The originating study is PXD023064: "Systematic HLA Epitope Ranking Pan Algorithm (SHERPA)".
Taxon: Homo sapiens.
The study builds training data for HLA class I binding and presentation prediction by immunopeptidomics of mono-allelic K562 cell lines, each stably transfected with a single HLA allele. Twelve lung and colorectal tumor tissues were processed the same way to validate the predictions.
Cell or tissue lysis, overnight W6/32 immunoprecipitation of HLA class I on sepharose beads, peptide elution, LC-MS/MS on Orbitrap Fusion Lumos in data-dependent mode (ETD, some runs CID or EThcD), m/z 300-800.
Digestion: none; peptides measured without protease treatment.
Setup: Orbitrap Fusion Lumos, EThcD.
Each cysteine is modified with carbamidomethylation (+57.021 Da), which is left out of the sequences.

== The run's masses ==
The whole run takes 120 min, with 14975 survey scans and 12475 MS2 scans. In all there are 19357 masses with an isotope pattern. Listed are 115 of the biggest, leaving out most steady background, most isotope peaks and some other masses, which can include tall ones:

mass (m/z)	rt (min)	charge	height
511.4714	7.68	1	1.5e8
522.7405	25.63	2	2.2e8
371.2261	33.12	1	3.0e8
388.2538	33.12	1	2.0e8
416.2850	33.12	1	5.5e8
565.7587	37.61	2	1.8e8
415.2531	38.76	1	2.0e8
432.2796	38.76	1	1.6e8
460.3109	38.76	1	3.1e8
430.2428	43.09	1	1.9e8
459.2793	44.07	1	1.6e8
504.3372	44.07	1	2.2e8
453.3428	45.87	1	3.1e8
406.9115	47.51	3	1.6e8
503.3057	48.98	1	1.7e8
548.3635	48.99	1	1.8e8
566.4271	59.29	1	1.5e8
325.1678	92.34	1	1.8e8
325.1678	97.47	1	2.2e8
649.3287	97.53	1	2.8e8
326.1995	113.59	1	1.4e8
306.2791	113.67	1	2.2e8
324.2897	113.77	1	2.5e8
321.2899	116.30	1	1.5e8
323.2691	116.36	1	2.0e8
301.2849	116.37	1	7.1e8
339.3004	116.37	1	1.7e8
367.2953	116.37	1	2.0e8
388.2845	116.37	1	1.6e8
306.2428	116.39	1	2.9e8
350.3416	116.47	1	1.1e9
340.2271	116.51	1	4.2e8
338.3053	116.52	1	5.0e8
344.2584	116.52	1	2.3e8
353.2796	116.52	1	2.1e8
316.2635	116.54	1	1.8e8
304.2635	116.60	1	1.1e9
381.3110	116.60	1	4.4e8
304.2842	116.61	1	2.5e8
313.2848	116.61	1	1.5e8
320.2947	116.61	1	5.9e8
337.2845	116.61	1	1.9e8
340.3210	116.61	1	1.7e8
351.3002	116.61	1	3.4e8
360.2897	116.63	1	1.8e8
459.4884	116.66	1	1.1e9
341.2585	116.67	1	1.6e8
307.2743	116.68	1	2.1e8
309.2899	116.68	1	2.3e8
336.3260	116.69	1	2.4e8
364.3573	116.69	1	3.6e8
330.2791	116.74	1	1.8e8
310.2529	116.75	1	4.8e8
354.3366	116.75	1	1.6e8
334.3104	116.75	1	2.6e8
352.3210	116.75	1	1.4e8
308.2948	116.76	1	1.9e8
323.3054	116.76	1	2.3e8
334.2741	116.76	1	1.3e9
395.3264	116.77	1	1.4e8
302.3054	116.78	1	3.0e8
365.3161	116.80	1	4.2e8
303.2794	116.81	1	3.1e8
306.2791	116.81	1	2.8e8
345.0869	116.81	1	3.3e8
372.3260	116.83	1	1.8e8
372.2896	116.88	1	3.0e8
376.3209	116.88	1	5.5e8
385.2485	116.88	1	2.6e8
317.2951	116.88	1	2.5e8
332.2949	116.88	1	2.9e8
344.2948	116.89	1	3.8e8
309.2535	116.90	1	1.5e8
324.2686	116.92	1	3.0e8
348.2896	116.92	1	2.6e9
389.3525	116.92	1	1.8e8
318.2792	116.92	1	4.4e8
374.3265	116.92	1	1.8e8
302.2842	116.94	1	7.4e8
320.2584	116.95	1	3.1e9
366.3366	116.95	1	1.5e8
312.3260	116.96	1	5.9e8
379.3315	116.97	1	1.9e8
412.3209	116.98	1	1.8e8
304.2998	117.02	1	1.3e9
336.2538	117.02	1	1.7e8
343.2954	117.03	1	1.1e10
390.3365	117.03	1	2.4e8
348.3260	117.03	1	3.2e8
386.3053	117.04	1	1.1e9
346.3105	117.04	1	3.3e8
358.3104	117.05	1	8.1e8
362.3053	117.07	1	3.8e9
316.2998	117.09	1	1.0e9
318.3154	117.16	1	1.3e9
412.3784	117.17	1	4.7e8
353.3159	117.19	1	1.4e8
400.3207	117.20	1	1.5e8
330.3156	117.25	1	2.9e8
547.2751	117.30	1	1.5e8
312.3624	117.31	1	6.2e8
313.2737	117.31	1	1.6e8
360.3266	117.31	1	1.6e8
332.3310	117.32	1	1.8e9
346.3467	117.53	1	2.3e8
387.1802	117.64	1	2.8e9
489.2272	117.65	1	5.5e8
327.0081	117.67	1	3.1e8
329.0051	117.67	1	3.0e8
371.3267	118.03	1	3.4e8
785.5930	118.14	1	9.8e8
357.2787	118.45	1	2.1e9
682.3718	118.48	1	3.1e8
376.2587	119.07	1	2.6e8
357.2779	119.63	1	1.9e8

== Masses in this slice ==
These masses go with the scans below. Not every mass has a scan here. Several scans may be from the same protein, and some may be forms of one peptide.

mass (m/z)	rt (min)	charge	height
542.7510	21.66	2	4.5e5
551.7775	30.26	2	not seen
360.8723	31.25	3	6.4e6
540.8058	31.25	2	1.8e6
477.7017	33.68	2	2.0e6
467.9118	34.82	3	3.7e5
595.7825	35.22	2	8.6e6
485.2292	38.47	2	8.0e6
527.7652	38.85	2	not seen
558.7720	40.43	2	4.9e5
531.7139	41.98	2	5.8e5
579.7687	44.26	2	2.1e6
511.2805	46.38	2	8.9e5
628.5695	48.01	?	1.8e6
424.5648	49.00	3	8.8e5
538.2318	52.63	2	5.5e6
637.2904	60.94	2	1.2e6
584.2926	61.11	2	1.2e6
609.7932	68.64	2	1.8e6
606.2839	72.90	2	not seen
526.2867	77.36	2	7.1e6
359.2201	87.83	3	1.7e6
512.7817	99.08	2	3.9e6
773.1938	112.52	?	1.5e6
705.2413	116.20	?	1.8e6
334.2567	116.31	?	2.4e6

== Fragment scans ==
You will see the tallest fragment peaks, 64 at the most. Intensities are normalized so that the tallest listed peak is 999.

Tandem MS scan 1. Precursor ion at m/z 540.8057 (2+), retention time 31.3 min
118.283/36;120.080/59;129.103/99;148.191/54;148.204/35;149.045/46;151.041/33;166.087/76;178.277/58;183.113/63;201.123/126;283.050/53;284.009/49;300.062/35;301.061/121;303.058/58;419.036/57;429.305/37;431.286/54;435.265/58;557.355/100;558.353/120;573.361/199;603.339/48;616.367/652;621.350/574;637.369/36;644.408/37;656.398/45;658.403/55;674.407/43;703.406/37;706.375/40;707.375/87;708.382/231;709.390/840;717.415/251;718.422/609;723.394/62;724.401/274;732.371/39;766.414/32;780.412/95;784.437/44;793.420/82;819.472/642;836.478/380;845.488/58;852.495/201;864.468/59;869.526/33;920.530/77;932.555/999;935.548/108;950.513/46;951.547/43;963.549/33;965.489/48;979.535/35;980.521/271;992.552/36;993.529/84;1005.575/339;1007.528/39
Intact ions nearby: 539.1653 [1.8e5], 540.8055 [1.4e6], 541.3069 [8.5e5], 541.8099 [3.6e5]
Peak identities:
166.09 → y_1 +F
637.37 → y_5
724.40 → y_6 +S
852.50 → y_7 +K
621.35 → z_5
708.38 → z_6 +S
836.48 → z_7 +K
935.55 → z_8 +V
718.42 → c_6
819.47 → c_7 +T
932.56 → c_8 +L
707.38 → y_6-NH3
709.39 → z_6+H
784.44 → b_7-H2O
616.37 → c_5-H
717.42 → c_6-H
201.12 → a_2
120.08 → immonium F
Possible peptides:
- EVKSRTTLF, probability 99%

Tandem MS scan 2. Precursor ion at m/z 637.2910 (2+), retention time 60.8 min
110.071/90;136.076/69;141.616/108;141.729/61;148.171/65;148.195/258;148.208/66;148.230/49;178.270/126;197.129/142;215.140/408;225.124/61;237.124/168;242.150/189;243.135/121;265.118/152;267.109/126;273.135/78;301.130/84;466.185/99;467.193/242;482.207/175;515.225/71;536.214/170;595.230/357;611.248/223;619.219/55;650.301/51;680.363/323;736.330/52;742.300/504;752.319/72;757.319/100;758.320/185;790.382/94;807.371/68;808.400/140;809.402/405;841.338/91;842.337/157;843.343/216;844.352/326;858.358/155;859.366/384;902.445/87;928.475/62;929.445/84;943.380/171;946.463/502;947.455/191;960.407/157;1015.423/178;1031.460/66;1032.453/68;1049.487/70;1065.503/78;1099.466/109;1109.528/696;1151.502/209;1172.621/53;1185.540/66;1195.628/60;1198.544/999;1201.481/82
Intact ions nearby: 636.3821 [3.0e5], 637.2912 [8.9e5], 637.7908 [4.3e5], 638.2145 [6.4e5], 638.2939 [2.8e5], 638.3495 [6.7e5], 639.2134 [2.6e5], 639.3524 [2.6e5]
Peak identities:
482.21 → y_3 +HYY
611.25 → y_4 +E
758.32 → y_5 +F
859.37 → y_6 +T
960.41 → y_7 +T
1031.46 → y_8 +A
466.19 → z_3 +HYY
595.23 → z_4 +E
742.30 → z_5 +F
843.34 → z_6 +T
1015.42 → z_8 +AT
243.14 → b_2 +EI
929.45 → b_8
680.36 → c_6
809.40 → c_7 +E
946.46 → c_8 +H
1109.53 → c_9 +Y
841.34 → y_6-H2O
467.19 → z_3+H
844.35 → z_6+H
225.12 → b_2-H2O
808.40 → c_7-H
215.14 → a_2
267.11 → EH internal
273.14 → HY-CO internal
301.13 → HY internal
515.23 → TFEH internal
110.07 → immonium H
136.08 → immonium Y
Possible peptides:
- EIATTFEHYY, probability 99%

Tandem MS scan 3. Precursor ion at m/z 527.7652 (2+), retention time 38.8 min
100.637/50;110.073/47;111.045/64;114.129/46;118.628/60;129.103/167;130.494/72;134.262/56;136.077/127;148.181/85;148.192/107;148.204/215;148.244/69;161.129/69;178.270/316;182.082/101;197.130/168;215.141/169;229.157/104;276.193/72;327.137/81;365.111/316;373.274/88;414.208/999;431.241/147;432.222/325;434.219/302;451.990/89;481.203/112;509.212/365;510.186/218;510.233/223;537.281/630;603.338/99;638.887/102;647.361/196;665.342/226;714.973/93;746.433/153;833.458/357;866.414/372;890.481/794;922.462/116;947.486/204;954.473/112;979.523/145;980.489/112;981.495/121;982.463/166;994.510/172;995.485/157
Peak identities:
182.08 → y_1 +Y
537.28 → z_5
665.34 → z_6 +Q
647.36 → c_5
746.43 → c_6 +V
833.46 → c_7 +S
890.48 → c_8 +G
215.14 → a_2
136.08 → immonium Y
Possible peptides:
- ELMQKVSGY, probability 99%

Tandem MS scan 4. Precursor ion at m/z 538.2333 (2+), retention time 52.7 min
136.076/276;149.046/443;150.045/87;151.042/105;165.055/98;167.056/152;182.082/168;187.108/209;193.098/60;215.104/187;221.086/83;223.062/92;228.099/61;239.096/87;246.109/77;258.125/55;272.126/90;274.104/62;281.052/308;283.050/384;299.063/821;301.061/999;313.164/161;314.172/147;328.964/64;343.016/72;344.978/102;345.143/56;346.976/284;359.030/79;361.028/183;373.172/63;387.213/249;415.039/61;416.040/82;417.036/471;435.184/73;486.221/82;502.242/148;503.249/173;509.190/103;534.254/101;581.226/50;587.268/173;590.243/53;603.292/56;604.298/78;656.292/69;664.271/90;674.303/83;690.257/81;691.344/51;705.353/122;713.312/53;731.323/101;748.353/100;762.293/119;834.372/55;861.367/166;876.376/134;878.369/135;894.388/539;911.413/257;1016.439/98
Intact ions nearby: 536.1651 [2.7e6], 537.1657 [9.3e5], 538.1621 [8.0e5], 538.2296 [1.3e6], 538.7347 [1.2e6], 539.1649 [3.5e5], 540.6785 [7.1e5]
Peak identities:
182.08 → y_1 +Y
345.14 → y_2 +Y
590.24 → y_5 +TSG
762.29 → y_7 +GD
861.37 → y_8 +V
215.10 → b_2 +DV
314.17 → b_3 +V
486.22 → b_5 +GD
587.27 → b_6 +T
674.30 → b_7 +S
731.32 → b_8 +G
894.39 → b_9 +Y
503.25 → c_5
604.30 → c_6 +T
748.35 → c_8 +SG
911.41 → c_9 +Y
656.29 → b_7-H2O
713.31 → b_8-H2O
876.38 → b_9-H2O
387.21 → c_4-H
502.24 → c_5-H
603.29 → c_6-H
187.11 → a_2
228.10 → TSG-H2O internal
246.11 → TSG internal
272.13 → VGD internal
274.10 → GDT internal
373.17 → VGDT internal
136.08 → immonium Y
Possible peptides:
- DVVGDTSGYY, probability 99%

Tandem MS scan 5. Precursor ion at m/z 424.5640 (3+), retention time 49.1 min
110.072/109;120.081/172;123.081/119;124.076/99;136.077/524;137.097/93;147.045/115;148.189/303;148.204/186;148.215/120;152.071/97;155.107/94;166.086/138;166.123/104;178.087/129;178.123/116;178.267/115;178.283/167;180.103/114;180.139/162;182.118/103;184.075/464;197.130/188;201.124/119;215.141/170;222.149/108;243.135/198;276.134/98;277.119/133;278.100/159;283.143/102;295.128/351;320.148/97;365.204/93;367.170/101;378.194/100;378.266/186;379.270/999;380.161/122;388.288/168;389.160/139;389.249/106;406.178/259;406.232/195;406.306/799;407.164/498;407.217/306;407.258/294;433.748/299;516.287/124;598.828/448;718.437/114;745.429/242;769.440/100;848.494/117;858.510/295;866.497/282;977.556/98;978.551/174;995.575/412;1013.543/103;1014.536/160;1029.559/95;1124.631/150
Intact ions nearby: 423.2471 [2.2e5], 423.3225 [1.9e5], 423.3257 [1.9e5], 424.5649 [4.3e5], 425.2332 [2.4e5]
Peak identities:
166.09 → y_1 +F
769.44 → y_6
866.50 → y_7 +P
433.75 → y_7^2
1029.56 → y_8 +Y
1013.54 → z_8
243.14 → b_2 +EI
978.55 → b_8
745.43 → c_6
858.51 → c_7 +L
995.58 → c_8 +H
276.13 → y_2-H2O
277.12 → y_2-NH3
215.14 → a_2
110.07 → immonium H
120.08 → immonium F
136.08 → immonium Y
Possible peptides:
- EIYPPKLHQF, probability 99%

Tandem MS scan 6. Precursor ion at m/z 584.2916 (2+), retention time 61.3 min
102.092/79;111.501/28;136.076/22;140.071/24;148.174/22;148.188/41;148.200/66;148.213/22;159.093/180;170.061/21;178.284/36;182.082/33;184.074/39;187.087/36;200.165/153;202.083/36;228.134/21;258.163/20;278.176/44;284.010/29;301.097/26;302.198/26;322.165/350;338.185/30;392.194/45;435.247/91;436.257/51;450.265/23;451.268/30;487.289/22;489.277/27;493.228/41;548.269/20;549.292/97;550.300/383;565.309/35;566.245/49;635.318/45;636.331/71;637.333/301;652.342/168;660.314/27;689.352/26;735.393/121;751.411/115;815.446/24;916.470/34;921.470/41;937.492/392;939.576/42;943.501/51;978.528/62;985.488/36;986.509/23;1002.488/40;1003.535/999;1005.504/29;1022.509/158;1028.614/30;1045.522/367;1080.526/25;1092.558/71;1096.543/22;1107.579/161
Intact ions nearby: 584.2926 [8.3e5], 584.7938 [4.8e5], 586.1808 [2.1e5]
Peak identities:
182.08 → y_1 +Y
338.19 → y_2 +R
451.27 → y_3 +L
565.31 → y_4 +N
652.34 → y_5 +S
751.41 → y_6 +V
937.49 → y_7 +W
322.17 → z_2 +RY
435.25 → z_3 +L
549.29 → z_4 +N
636.33 → z_5 +S
735.39 → z_6 +V
921.47 → z_7 +W
986.51 → b_8
1003.54 → c_8
635.32 → y_5-NH3
436.26 → z_3+H
550.30 → z_4+H
637.33 → z_5+H
184.07 → SN-H2O internal
202.08 → SN internal
228.13 → NL internal
136.08 → immonium Y
159.09 → immonium W
Possible peptides:
- ETWVSNLRY, probability 99%

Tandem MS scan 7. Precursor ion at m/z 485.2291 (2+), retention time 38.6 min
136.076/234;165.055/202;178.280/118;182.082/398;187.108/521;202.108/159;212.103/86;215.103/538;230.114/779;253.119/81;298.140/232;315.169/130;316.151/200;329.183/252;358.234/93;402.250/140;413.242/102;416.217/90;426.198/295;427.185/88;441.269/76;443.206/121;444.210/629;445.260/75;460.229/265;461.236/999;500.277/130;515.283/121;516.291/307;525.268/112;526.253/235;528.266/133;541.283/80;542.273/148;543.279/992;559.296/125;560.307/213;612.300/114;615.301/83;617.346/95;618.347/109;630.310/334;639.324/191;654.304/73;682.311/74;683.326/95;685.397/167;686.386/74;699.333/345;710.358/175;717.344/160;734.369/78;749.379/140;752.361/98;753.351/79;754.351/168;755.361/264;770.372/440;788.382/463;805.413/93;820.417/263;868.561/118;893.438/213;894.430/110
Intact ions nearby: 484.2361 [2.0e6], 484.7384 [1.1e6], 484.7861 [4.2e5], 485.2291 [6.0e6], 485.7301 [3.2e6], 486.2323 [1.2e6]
Peak identities:
182.08 → y_1 +Y
253.12 → y_2 +A
427.19 → y_4 +SS
526.25 → y_5 +V
755.36 → y_7 +TQ
215.10 → b_2 +DV
316.15 → b_3 +T
444.21 → b_4 +Q
543.28 → b_5 +V
630.31 → b_6 +S
717.34 → b_7 +S
788.38 → b_8 +A
461.24 → c_4
560.31 → c_5 +V
734.37 → c_7 +SS
805.41 → c_8 +A
298.14 → b_3-H2O
426.20 → b_4-H2O
525.27 → b_5-H2O
612.30 → b_6-H2O
699.33 → b_7-H2O
770.37 → b_8-H2O
460.23 → c_4-H
559.30 → c_5-H
187.11 → a_2
416.22 → a_4
515.28 → a_5
212.10 → TQ-H2O internal
230.11 → TQ internal
315.17 → QVS internal
329.18 → VTQ internal
136.08 → immonium Y
Possible peptides:
- DVTQVSSAY, probability 99%

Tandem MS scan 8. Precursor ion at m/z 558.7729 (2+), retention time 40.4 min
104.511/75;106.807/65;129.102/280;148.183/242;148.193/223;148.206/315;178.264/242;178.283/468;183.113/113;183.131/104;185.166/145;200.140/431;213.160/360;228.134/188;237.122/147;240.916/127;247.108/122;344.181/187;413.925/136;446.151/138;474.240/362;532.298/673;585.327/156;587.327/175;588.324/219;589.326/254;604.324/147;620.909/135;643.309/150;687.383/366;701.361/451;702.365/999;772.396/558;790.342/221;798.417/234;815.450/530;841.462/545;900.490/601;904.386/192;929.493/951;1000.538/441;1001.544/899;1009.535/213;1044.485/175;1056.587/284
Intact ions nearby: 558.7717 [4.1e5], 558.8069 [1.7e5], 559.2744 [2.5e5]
Peak identities:
643.31 → y_6
790.34 → y_7 +M[+15.9949]
904.39 → y_8 +N
213.16 → b_2 +VL
474.24 → b_4 +NM[+15.9949]
798.42 → b_7 +PNL
588.32 → c_5
702.37 → c_6 +N
815.45 → c_7 +L
929.49 → c_8 +N
1000.54 → c_9 +A
701.36 → c_6-H
185.17 → a_2
Possible peptides:
- VLNM[+15.9949]PNLNAD, probability 99%

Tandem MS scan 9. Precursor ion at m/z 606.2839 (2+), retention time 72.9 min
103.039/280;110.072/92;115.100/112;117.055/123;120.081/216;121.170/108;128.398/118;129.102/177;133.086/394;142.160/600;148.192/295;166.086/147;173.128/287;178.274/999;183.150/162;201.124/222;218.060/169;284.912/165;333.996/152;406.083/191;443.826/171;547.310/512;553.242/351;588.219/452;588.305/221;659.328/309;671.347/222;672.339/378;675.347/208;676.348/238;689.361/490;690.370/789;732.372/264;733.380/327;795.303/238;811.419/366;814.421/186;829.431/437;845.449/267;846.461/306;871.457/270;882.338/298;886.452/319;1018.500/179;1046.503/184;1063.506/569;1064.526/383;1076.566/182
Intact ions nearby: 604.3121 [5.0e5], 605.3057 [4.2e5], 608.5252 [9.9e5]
Peak identities:
166.09 → y_1 +F
553.24 → y_5
795.30 → z_7
882.34 → z_8 +S
201.12 → b_2 +TV
659.33 → b_6
829.43 → b_8 +GI
886.45 → b_9 +G
1046.50 → b_10 +C
547.31 → c_5
676.35 → c_6 +E
733.38 → c_7 +G
846.46 → c_8 +I
1063.51 → c_10 +GC
811.42 → b_8-H2O
675.35 → c_6-H
845.45 → c_8-H
173.13 → a_2
120.08 → immonium F
Possible peptides:
- TVISEEGIGCF, probability 99%

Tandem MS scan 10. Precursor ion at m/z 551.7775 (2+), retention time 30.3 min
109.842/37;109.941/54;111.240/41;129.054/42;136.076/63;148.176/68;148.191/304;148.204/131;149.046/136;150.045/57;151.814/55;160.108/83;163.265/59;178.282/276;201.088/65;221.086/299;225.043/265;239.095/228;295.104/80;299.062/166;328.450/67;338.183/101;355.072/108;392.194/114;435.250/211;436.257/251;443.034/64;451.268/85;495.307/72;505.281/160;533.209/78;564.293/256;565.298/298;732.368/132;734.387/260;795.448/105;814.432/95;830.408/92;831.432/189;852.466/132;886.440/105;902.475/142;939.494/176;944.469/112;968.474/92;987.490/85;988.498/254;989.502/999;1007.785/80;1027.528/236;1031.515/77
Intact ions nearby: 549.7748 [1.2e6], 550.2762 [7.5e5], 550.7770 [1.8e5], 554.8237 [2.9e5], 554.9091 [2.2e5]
Peak identities:
338.18 → y_2 +YR
451.27 → y_3 +L
734.39 → y_6 +PGE
831.43 → y_7 +P
902.48 → y_8 +A
435.25 → z_3 +LYR
564.29 → z_4 +E
201.09 → b_2 +EA
436.26 → z_3+H
565.30 → z_4+H
944.47 → c_9-H
136.08 → immonium Y
Possible peptides:
- EAAPPGELYR, probability 95%

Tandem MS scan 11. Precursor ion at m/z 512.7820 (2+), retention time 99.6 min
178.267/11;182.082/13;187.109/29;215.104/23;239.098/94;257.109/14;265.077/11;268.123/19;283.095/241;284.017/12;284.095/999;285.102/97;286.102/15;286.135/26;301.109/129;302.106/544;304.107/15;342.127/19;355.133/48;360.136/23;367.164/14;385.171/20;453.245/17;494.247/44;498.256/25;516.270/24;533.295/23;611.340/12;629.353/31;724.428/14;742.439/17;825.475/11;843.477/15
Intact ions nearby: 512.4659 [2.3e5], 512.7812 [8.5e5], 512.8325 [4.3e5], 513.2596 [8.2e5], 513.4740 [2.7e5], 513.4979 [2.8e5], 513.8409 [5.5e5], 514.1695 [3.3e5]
Peak identities:
182.08 → y_1 +Y
215.10 → b_2 +DV
516.27 → b_5 +TSI
629.35 → b_6 +L
742.44 → b_7 +L
533.30 → c_5
385.17 → b_4-H2O
498.26 → b_5-H2O
611.34 → b_6-H2O
724.43 → b_7-H2O
825.48 → b_8-H2O
187.11 → a_2
Possible peptides:
- DVTSILLTY, probability 80%
- SVTLDLLTY, probability 5%

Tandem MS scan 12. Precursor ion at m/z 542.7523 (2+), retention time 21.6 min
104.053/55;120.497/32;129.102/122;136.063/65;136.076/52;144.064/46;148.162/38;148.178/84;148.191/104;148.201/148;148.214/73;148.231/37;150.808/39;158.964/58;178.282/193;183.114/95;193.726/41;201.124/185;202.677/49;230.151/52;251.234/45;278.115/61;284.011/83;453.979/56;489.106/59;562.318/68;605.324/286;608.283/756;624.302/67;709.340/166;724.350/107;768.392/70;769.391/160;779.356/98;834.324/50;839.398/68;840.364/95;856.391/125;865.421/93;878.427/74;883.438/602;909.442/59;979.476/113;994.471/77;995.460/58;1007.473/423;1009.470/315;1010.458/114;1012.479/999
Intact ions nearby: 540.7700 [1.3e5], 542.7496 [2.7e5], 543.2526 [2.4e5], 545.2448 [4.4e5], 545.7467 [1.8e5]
Peak identities:
624.30 → y_5
856.39 → y_7 +MT
608.28 → z_5
709.34 → z_6 +T
840.36 → z_7 +M
995.46 → b_8
769.39 → c_6
883.44 → c_7 +N
1012.48 → c_8 +E
605.32 → c_5-H
768.39 → c_6-H
201.12 → a_2
230.15 → TK internal
278.12 → YN internal
104.05 → immonium M
136.08 → immonium Y
Possible peptides:
- EVMTKYNEA, probability 99%

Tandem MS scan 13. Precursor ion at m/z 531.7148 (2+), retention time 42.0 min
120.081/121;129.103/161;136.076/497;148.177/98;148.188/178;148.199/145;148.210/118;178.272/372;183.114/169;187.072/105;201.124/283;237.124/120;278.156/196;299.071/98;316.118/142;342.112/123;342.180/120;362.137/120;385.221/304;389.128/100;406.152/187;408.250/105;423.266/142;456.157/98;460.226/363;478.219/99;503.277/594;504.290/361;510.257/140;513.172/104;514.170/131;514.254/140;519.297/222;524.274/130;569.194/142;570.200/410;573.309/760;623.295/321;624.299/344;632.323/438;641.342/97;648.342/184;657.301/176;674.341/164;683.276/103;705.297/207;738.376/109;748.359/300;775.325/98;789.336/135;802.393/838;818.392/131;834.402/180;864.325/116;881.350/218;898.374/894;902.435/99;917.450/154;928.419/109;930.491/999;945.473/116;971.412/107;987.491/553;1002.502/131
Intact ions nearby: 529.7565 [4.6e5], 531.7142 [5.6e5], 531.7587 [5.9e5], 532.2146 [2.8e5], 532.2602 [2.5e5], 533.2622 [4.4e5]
Peak identities:
342.11 → y_2 +CY
456.16 → y_3 +N
513.17 → y_4 +G
570.20 → y_5 +G
683.28 → y_6 +I
881.35 → b_8
510.26 → c_4
624.30 → c_6 +GG
898.37 → c_8 +NC
362.14 → b_3-H2O
864.33 → b_8-NH3
623.30 → c_6-H
342.18 → IGGN internal
136.08 → immonium Y
Possible peptides:
- ESYIGGNCY, probability 99%

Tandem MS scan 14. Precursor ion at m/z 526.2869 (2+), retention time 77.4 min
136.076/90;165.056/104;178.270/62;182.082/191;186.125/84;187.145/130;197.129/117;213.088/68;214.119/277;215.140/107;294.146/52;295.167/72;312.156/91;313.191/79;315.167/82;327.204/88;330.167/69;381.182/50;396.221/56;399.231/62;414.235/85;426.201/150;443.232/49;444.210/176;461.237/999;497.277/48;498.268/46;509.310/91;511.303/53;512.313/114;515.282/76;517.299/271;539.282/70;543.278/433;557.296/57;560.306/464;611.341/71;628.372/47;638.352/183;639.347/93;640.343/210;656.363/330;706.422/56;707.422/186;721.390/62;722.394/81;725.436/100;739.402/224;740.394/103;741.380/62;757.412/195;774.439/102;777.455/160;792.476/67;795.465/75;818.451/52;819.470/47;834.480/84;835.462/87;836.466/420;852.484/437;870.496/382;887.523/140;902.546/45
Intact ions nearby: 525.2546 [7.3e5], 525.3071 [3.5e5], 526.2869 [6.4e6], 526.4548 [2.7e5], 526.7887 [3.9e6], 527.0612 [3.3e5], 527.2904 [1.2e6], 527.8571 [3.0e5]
Peak identities:
182.08 → y_1 +Y
295.17 → y_2 +L
330.17 → b_3 +ETV
444.21 → b_4 +N
543.28 → b_5 +V
656.36 → b_6 +I
757.41 → b_7 +T
870.50 → b_8 +L
461.24 → c_4
560.31 → c_5 +V
774.44 → c_7 +IT
887.52 → c_8 +L
213.09 → b_2-H2O
312.16 → b_3-H2O
426.20 → b_4-H2O
638.35 → b_6-H2O
739.40 → b_7-H2O
852.48 → b_8-H2O
515.28 → a_5
628.37 → a_6
186.13 → VN-CO internal
187.15 → IT-CO internal
197.13 → IT-H2O internal
214.12 → VN internal
215.14 → IT internal
315.17 → TVN internal
327.20 → NVI internal
414.24 → TVNV internal
136.08 → immonium Y
Possible peptides:
- ETVNVITLY, probability 99%

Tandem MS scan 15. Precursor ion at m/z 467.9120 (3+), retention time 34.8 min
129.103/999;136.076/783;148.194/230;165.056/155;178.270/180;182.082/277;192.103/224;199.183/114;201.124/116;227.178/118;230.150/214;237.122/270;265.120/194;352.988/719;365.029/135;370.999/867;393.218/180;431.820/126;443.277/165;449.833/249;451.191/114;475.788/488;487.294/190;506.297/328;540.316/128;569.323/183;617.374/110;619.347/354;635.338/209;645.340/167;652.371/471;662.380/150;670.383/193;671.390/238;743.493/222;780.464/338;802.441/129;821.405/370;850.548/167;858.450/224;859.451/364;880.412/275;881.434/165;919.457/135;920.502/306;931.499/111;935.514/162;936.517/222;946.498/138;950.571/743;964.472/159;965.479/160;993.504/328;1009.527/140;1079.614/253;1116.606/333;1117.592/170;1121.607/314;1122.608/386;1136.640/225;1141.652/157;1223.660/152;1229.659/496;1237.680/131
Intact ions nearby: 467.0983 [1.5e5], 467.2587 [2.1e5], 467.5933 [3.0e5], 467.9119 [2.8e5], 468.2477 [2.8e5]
Peak identities:
182.08 → y_1 +Y
1009.53 → y_9
569.32 → y_10^2 +K
880.41 → z_8
993.50 → z_9 +I
1121.61 → z_10 +K
265.12 → b_2 +YT
393.22 → b_3 +K
506.30 → b_4 +I
635.34 → b_5 +E
652.37 → c_5
780.46 → c_6 +K
950.57 → c_8 +IG
475.79 → c_8^2
1079.61 → c_9 +E
540.32 → c_9^2
1136.64 → c_10 +G
1237.68 → c_11 +T
619.35 → c_11^2
451.19 → y_4-H2O
881.43 → z_8+H
1122.61 → z_10+H
1223.66 → z_11+H
237.12 → a_2
136.08 → immonium Y
Possible peptides:
- YTKIEKIGEGTY, probability 99%

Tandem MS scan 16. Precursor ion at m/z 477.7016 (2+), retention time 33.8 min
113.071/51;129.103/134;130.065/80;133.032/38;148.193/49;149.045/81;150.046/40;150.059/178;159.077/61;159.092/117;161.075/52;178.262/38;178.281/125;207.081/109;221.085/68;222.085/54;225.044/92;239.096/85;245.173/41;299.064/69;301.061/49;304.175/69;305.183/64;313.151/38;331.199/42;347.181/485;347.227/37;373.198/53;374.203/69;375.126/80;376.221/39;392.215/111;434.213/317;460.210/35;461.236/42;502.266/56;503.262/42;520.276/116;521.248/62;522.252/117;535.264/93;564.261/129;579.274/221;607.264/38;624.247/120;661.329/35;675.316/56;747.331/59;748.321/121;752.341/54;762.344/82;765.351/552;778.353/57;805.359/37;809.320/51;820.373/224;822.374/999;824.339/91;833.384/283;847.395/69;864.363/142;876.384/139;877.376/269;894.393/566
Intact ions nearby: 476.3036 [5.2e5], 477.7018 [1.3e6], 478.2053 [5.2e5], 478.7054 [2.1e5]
Peak identities:
150.06 → y_1 +M
207.08 → y_2 +G
624.25 → y_6
752.34 → y_7 +K
748.32 → b_7
805.36 → b_8 +G
522.25 → c_5
579.27 → c_6 +G
765.35 → c_7 +W
822.37 → c_8 +G
313.15 → b_3-H2O
347.18 → c_3-H
434.21 → c_4-H
521.25 → c_5-H
159.09 → immonium W
Possible peptides:
- DSKSSGWGM, probability 99%

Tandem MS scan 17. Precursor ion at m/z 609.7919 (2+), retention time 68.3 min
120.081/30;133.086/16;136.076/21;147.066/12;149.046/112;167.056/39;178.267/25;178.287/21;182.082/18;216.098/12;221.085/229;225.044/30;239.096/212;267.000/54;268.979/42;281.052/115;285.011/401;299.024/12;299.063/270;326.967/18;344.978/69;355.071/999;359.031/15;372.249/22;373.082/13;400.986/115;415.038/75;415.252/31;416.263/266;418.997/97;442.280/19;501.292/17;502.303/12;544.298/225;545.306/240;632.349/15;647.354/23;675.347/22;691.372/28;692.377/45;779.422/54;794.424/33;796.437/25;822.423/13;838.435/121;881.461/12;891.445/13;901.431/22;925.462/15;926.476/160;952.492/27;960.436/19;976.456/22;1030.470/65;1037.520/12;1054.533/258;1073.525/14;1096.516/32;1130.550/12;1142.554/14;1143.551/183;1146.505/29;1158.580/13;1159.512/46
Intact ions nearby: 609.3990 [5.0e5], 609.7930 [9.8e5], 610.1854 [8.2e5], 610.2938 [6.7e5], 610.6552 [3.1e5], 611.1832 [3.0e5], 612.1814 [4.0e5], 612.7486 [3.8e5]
Peak identities:
182.08 → y_1 +Y
976.46 → y_7
960.44 → z_7
1073.53 → z_8 +L
675.35 → b_5
822.42 → b_6 +F
416.26 → c_3 +ELR
545.31 → c_4 +E
692.38 → c_5 +F
926.48 → c_7 +FS
1054.53 → c_8 +Q
891.45 → b_7-H2O
415.25 → c_3-H
544.30 → c_4-H
838.44 → c_6-H
925.46 → c_7-H
647.35 → a_5
794.42 → a_6
120.08 → immonium F
136.08 → immonium Y
Possible peptides:
- ELREFFSQY, probability 99%

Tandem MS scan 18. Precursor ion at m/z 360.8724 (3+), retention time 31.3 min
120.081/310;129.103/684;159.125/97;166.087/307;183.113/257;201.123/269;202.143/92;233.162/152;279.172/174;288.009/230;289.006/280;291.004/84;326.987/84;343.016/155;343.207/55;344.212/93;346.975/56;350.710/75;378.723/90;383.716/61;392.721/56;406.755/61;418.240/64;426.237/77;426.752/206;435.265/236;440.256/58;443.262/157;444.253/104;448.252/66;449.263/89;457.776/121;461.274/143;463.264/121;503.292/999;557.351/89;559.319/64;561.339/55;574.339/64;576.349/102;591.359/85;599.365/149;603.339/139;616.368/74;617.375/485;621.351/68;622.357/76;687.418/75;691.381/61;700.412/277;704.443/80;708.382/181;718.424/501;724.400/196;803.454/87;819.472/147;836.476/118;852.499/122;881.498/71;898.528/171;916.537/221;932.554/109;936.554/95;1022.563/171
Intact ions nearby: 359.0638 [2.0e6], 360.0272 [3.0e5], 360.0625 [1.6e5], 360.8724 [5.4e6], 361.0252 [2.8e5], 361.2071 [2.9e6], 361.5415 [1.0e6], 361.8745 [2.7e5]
Same neutral mass as scan 1, in a different charge state and at about the same time. The peaks in common include that scan's c_7, c_8, y_1, y_6, y_7, z_5, z_6 and z_7.
Peak identities:
166.09 → y_1 +F
279.17 → y_2 +L
724.40 → y_6
852.50 → y_7 +K
426.75 → y_7^2
621.35 → z_5
708.38 → z_6 +S
836.48 → z_7 +K
461.27 → c_4
617.38 → c_5 +R
718.42 → c_6 +T
819.47 → c_7 +T
932.55 → c_8 +L
418.24 → y_7-NH3^2
622.36 → z_5+H
936.55 → z_8+H
426.24 → b_4-H2O
392.72 → b_7-H2O^2
449.26 → b_8-H2O^2
616.37 → c_5-H
201.12 → a_2
120.08 → immonium F
Possible peptides:
- EVKSRTTLF, probability 99%

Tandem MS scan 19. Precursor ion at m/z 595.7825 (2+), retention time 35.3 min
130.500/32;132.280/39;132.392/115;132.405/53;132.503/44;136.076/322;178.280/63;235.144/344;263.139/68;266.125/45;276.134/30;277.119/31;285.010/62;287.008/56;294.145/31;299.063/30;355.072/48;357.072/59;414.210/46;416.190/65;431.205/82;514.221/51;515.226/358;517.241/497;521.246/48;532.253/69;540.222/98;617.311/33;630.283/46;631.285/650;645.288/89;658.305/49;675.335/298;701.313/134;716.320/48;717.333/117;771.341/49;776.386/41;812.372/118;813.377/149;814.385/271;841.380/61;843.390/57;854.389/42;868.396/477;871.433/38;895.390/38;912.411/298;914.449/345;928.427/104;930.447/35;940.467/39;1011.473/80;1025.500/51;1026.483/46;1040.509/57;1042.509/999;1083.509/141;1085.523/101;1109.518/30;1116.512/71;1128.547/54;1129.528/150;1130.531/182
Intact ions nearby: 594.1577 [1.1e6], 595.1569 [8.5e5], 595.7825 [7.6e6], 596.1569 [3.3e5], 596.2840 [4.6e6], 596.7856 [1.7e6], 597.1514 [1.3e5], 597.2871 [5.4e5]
Peak identities:
294.15 → y_2 +QF
431.21 → y_3 +H
532.25 → y_4 +T
717.33 → y_6 +AN
814.39 → y_7 +P
928.43 → y_8 +N
630.28 → z_5
701.31 → z_6 +A
912.41 → z_8 +NP
1011.47 → z_9 +V
263.14 → b_2 +YV
914.45 → c_8
1042.51 → c_9 +Q
276.13 → y_2-H2O
277.12 → y_2-NH3
515.23 → y_4-NH3
416.19 → z_3+H
517.24 → z_4+H
631.29 → z_5+H
675.34 → c_6-H
776.39 → c_7-H
235.14 → a_2
266.13 → HQ internal
521.25 → PANTH internal
136.08 → immonium Y
Possible peptides:
- YVNPANTHQF, probability 99%

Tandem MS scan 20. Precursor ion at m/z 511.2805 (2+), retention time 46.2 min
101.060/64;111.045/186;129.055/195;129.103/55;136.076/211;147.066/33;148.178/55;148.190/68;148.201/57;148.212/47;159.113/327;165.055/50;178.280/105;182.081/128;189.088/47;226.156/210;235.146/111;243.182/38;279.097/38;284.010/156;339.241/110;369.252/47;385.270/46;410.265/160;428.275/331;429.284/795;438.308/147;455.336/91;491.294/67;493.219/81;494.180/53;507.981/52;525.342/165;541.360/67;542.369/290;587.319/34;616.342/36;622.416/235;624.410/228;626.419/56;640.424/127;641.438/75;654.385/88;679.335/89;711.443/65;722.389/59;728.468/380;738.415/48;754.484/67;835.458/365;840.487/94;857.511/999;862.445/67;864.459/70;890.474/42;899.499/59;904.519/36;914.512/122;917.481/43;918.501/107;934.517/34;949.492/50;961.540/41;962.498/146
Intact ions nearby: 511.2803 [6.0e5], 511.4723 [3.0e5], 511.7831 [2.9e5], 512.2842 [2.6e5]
Peak identities:
182.08 → y_1 +Y
835.46 → y_7
722.39 → z_6
918.50 → z_8 +VP
525.34 → b_5
624.41 → b_6 +V
711.44 → b_7 +S
840.49 → b_8 +E
429.28 → c_4
542.37 → c_5 +L
641.44 → c_6 +V
728.47 → c_7 +S
857.51 → c_8 +E
428.28 → c_4-H
541.36 → c_5-H
159.11 → a_2
226.16 → PK internal
339.24 → PKL internal
438.31 → VPKL internal
654.39 → PKLVSE internal
136.08 → immonium Y
Possible peptides:
- SVPKLVSEY, probability 99%

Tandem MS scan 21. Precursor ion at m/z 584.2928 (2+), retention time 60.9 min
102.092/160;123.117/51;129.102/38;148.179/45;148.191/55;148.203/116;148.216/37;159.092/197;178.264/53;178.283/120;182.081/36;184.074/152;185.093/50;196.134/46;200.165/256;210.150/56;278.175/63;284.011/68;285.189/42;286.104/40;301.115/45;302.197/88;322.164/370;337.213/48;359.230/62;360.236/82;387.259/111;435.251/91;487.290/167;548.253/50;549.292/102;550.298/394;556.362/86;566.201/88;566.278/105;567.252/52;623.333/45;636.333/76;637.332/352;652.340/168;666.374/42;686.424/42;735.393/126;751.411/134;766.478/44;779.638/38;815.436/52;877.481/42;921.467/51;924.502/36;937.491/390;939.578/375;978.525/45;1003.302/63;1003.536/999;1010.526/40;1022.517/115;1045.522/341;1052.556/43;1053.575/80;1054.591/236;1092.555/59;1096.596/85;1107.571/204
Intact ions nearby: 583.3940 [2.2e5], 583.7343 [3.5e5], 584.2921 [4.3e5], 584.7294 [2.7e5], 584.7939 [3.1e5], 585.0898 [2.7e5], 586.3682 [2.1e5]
The same precursor as scan 6 and at about the same time. Recurring here: scan 6's y_6, y_7, z_2, z_3, z_4, z_5, z_6 and z_7.
Peak identities:
182.08 → y_1 +Y
652.34 → y_5
751.41 → y_6 +V
937.49 → y_7 +W
322.16 → z_2 +RY
435.25 → z_3 +L
549.29 → z_4 +N
636.33 → z_5 +S
735.39 → z_6 +V
921.47 → z_7 +W
1022.52 → z_8 +T
1003.54 → c_8
550.30 → z_4+H
637.33 → z_5+H
159.09 → immonium W
Possible peptides:
- ETWVSNLRY, probability 99%

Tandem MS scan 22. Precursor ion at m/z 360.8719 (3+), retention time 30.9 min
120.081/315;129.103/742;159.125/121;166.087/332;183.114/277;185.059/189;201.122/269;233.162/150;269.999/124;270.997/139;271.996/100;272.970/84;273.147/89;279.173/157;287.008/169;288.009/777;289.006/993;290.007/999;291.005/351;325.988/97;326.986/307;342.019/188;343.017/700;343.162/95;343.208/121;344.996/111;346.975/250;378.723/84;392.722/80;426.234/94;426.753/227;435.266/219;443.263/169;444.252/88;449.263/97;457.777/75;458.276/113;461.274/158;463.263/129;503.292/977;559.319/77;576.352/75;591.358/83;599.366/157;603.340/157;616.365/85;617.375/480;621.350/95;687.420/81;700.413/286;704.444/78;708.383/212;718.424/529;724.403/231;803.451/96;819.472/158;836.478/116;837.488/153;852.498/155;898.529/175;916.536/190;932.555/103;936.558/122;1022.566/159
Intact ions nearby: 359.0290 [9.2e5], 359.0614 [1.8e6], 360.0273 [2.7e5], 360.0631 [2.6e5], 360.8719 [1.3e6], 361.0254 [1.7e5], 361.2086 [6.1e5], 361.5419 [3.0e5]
Same precursor as scan 18 and at about the same time. The peaks in common include that scan's y_1, y_2, y_6, y_7, y_7^2, z_5, z_6 and z_7.
Peak identities:
166.09 → y_1 +F
279.17 → y_2 +L
724.40 → y_6
852.50 → y_7 +K
426.75 → y_7^2
621.35 → z_5
708.38 → z_6 +S
836.48 → z_7 +K
444.25 → b_4
461.27 → c_4
617.38 → c_5 +R
718.42 → c_6 +T
819.47 → c_7 +T
932.56 → c_8 +L
837.49 → z_7+H
936.56 → z_8+H
426.23 → b_4-H2O
392.72 → b_7-H2O^2
449.26 → b_8-H2O^2
616.37 → c_5-H
201.12 → a_2
120.08 → immonium F
Possible peptides:
- EVKSRTTLF, probability 99%

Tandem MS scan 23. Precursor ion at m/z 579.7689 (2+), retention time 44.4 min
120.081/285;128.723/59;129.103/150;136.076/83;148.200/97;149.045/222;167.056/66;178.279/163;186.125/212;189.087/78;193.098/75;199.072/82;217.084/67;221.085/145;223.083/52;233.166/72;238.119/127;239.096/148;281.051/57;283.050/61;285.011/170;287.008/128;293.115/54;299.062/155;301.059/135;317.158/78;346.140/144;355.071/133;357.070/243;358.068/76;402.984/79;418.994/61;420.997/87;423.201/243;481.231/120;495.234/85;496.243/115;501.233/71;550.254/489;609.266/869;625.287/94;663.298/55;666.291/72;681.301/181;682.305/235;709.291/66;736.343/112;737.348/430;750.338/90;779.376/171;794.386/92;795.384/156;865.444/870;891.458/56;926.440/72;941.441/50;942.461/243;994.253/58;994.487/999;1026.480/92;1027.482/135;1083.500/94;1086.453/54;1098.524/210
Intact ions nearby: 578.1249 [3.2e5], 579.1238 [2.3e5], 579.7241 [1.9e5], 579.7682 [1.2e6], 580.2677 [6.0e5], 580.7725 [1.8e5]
Peak identities:
496.24 → y_4
625.29 → y_5 +E
682.31 → y_6 +G
795.38 → y_7 +I
942.46 → y_8 +F
423.20 → z_3 +KEY
609.27 → z_5 +EG
666.29 → z_6 +G
779.38 → z_7 +I
926.44 → z_8 +F
1027.48 → z_9 +T
217.08 → b_2 +DT
663.30 → b_6
737.35 → c_7
865.44 → c_8 +K
994.49 → c_9 +E
293.12 → y_2-H2O
1026.48 → y_9-NH3
481.23 → z_4+H
199.07 → b_2-H2O
346.14 → b_3-H2O
736.34 → c_7-H
189.09 → a_2
186.13 → GK internal
120.08 → immonium F
136.08 → immonium Y
Possible peptides:
- DTFIGEGKEY, probability 99%

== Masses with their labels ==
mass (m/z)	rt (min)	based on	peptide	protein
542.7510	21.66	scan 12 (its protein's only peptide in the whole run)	EVMTKYNEA	STX3 (rests on one peptide)
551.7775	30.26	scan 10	EAAPPGELYR	HIRIP3
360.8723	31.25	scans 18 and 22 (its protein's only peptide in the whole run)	EVKSRTTLF	AIFM1 (rests on one peptide)
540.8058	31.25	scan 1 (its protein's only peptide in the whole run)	EVKSRTTLF	AIFM1 (rests on one peptide)
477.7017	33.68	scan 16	DSKSSGWGM	TARDBP
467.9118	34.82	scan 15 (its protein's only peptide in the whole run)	YTKIEKIGEGTY	CDK1 (rests on one peptide)
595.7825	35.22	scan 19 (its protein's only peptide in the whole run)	YVNPANTHQF	DCAF8 (rests on one peptide)
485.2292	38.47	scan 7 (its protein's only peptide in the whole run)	DVTQVSSAY	CTTN (rests on one peptide)
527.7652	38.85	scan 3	ELMQKVSGY	CCNE1
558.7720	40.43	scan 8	VLNM[+15.9949]PNLNAD	spa of Staphylococcus aureus, a contaminant
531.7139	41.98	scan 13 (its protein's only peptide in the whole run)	ESYIGGNCY	LRBA (rests on one peptide)
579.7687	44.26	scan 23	DTFIGEGKEY	UGP2
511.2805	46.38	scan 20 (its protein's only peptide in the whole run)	SVPKLVSEY	ADH5 (rests on one peptide)
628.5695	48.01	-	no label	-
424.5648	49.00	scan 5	EIYPPKLHQF	CCNE1
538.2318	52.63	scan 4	DVVGDTSGYY	ANXA5
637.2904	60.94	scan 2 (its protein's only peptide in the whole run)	EIATTFEHYY	CUL7 (rests on one peptide)
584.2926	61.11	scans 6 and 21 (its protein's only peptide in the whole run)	ETWVSNLRY	DLK1 (rests on one peptide)
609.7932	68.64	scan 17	ELREFFSQY	TARDBP
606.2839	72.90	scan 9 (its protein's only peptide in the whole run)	TVISEEGIGCF	PSPHP1 (rests on one peptide)
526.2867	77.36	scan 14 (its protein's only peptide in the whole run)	ETVNVITLY	TSG101 (rests on one peptide)
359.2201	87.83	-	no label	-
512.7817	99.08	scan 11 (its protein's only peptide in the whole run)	DVTSILLTY (uncertain)	SLC5A3, if the peptide is right (rests on one peptide)
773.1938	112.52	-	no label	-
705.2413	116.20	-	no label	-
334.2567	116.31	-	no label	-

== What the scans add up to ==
- Scans 3 and 5: 2 peptides of G1/S-specific cyclin-E1 (CCNE1, P24864). These scans cover residues 204-213 and 311-319 of its 410 residues.
- Scans 16 and 17: 2 peptides of TAR DNA-binding protein 43 (TARDBP, Q13148). These scans cover residues 206-214 and 406-414 of its 414 residues.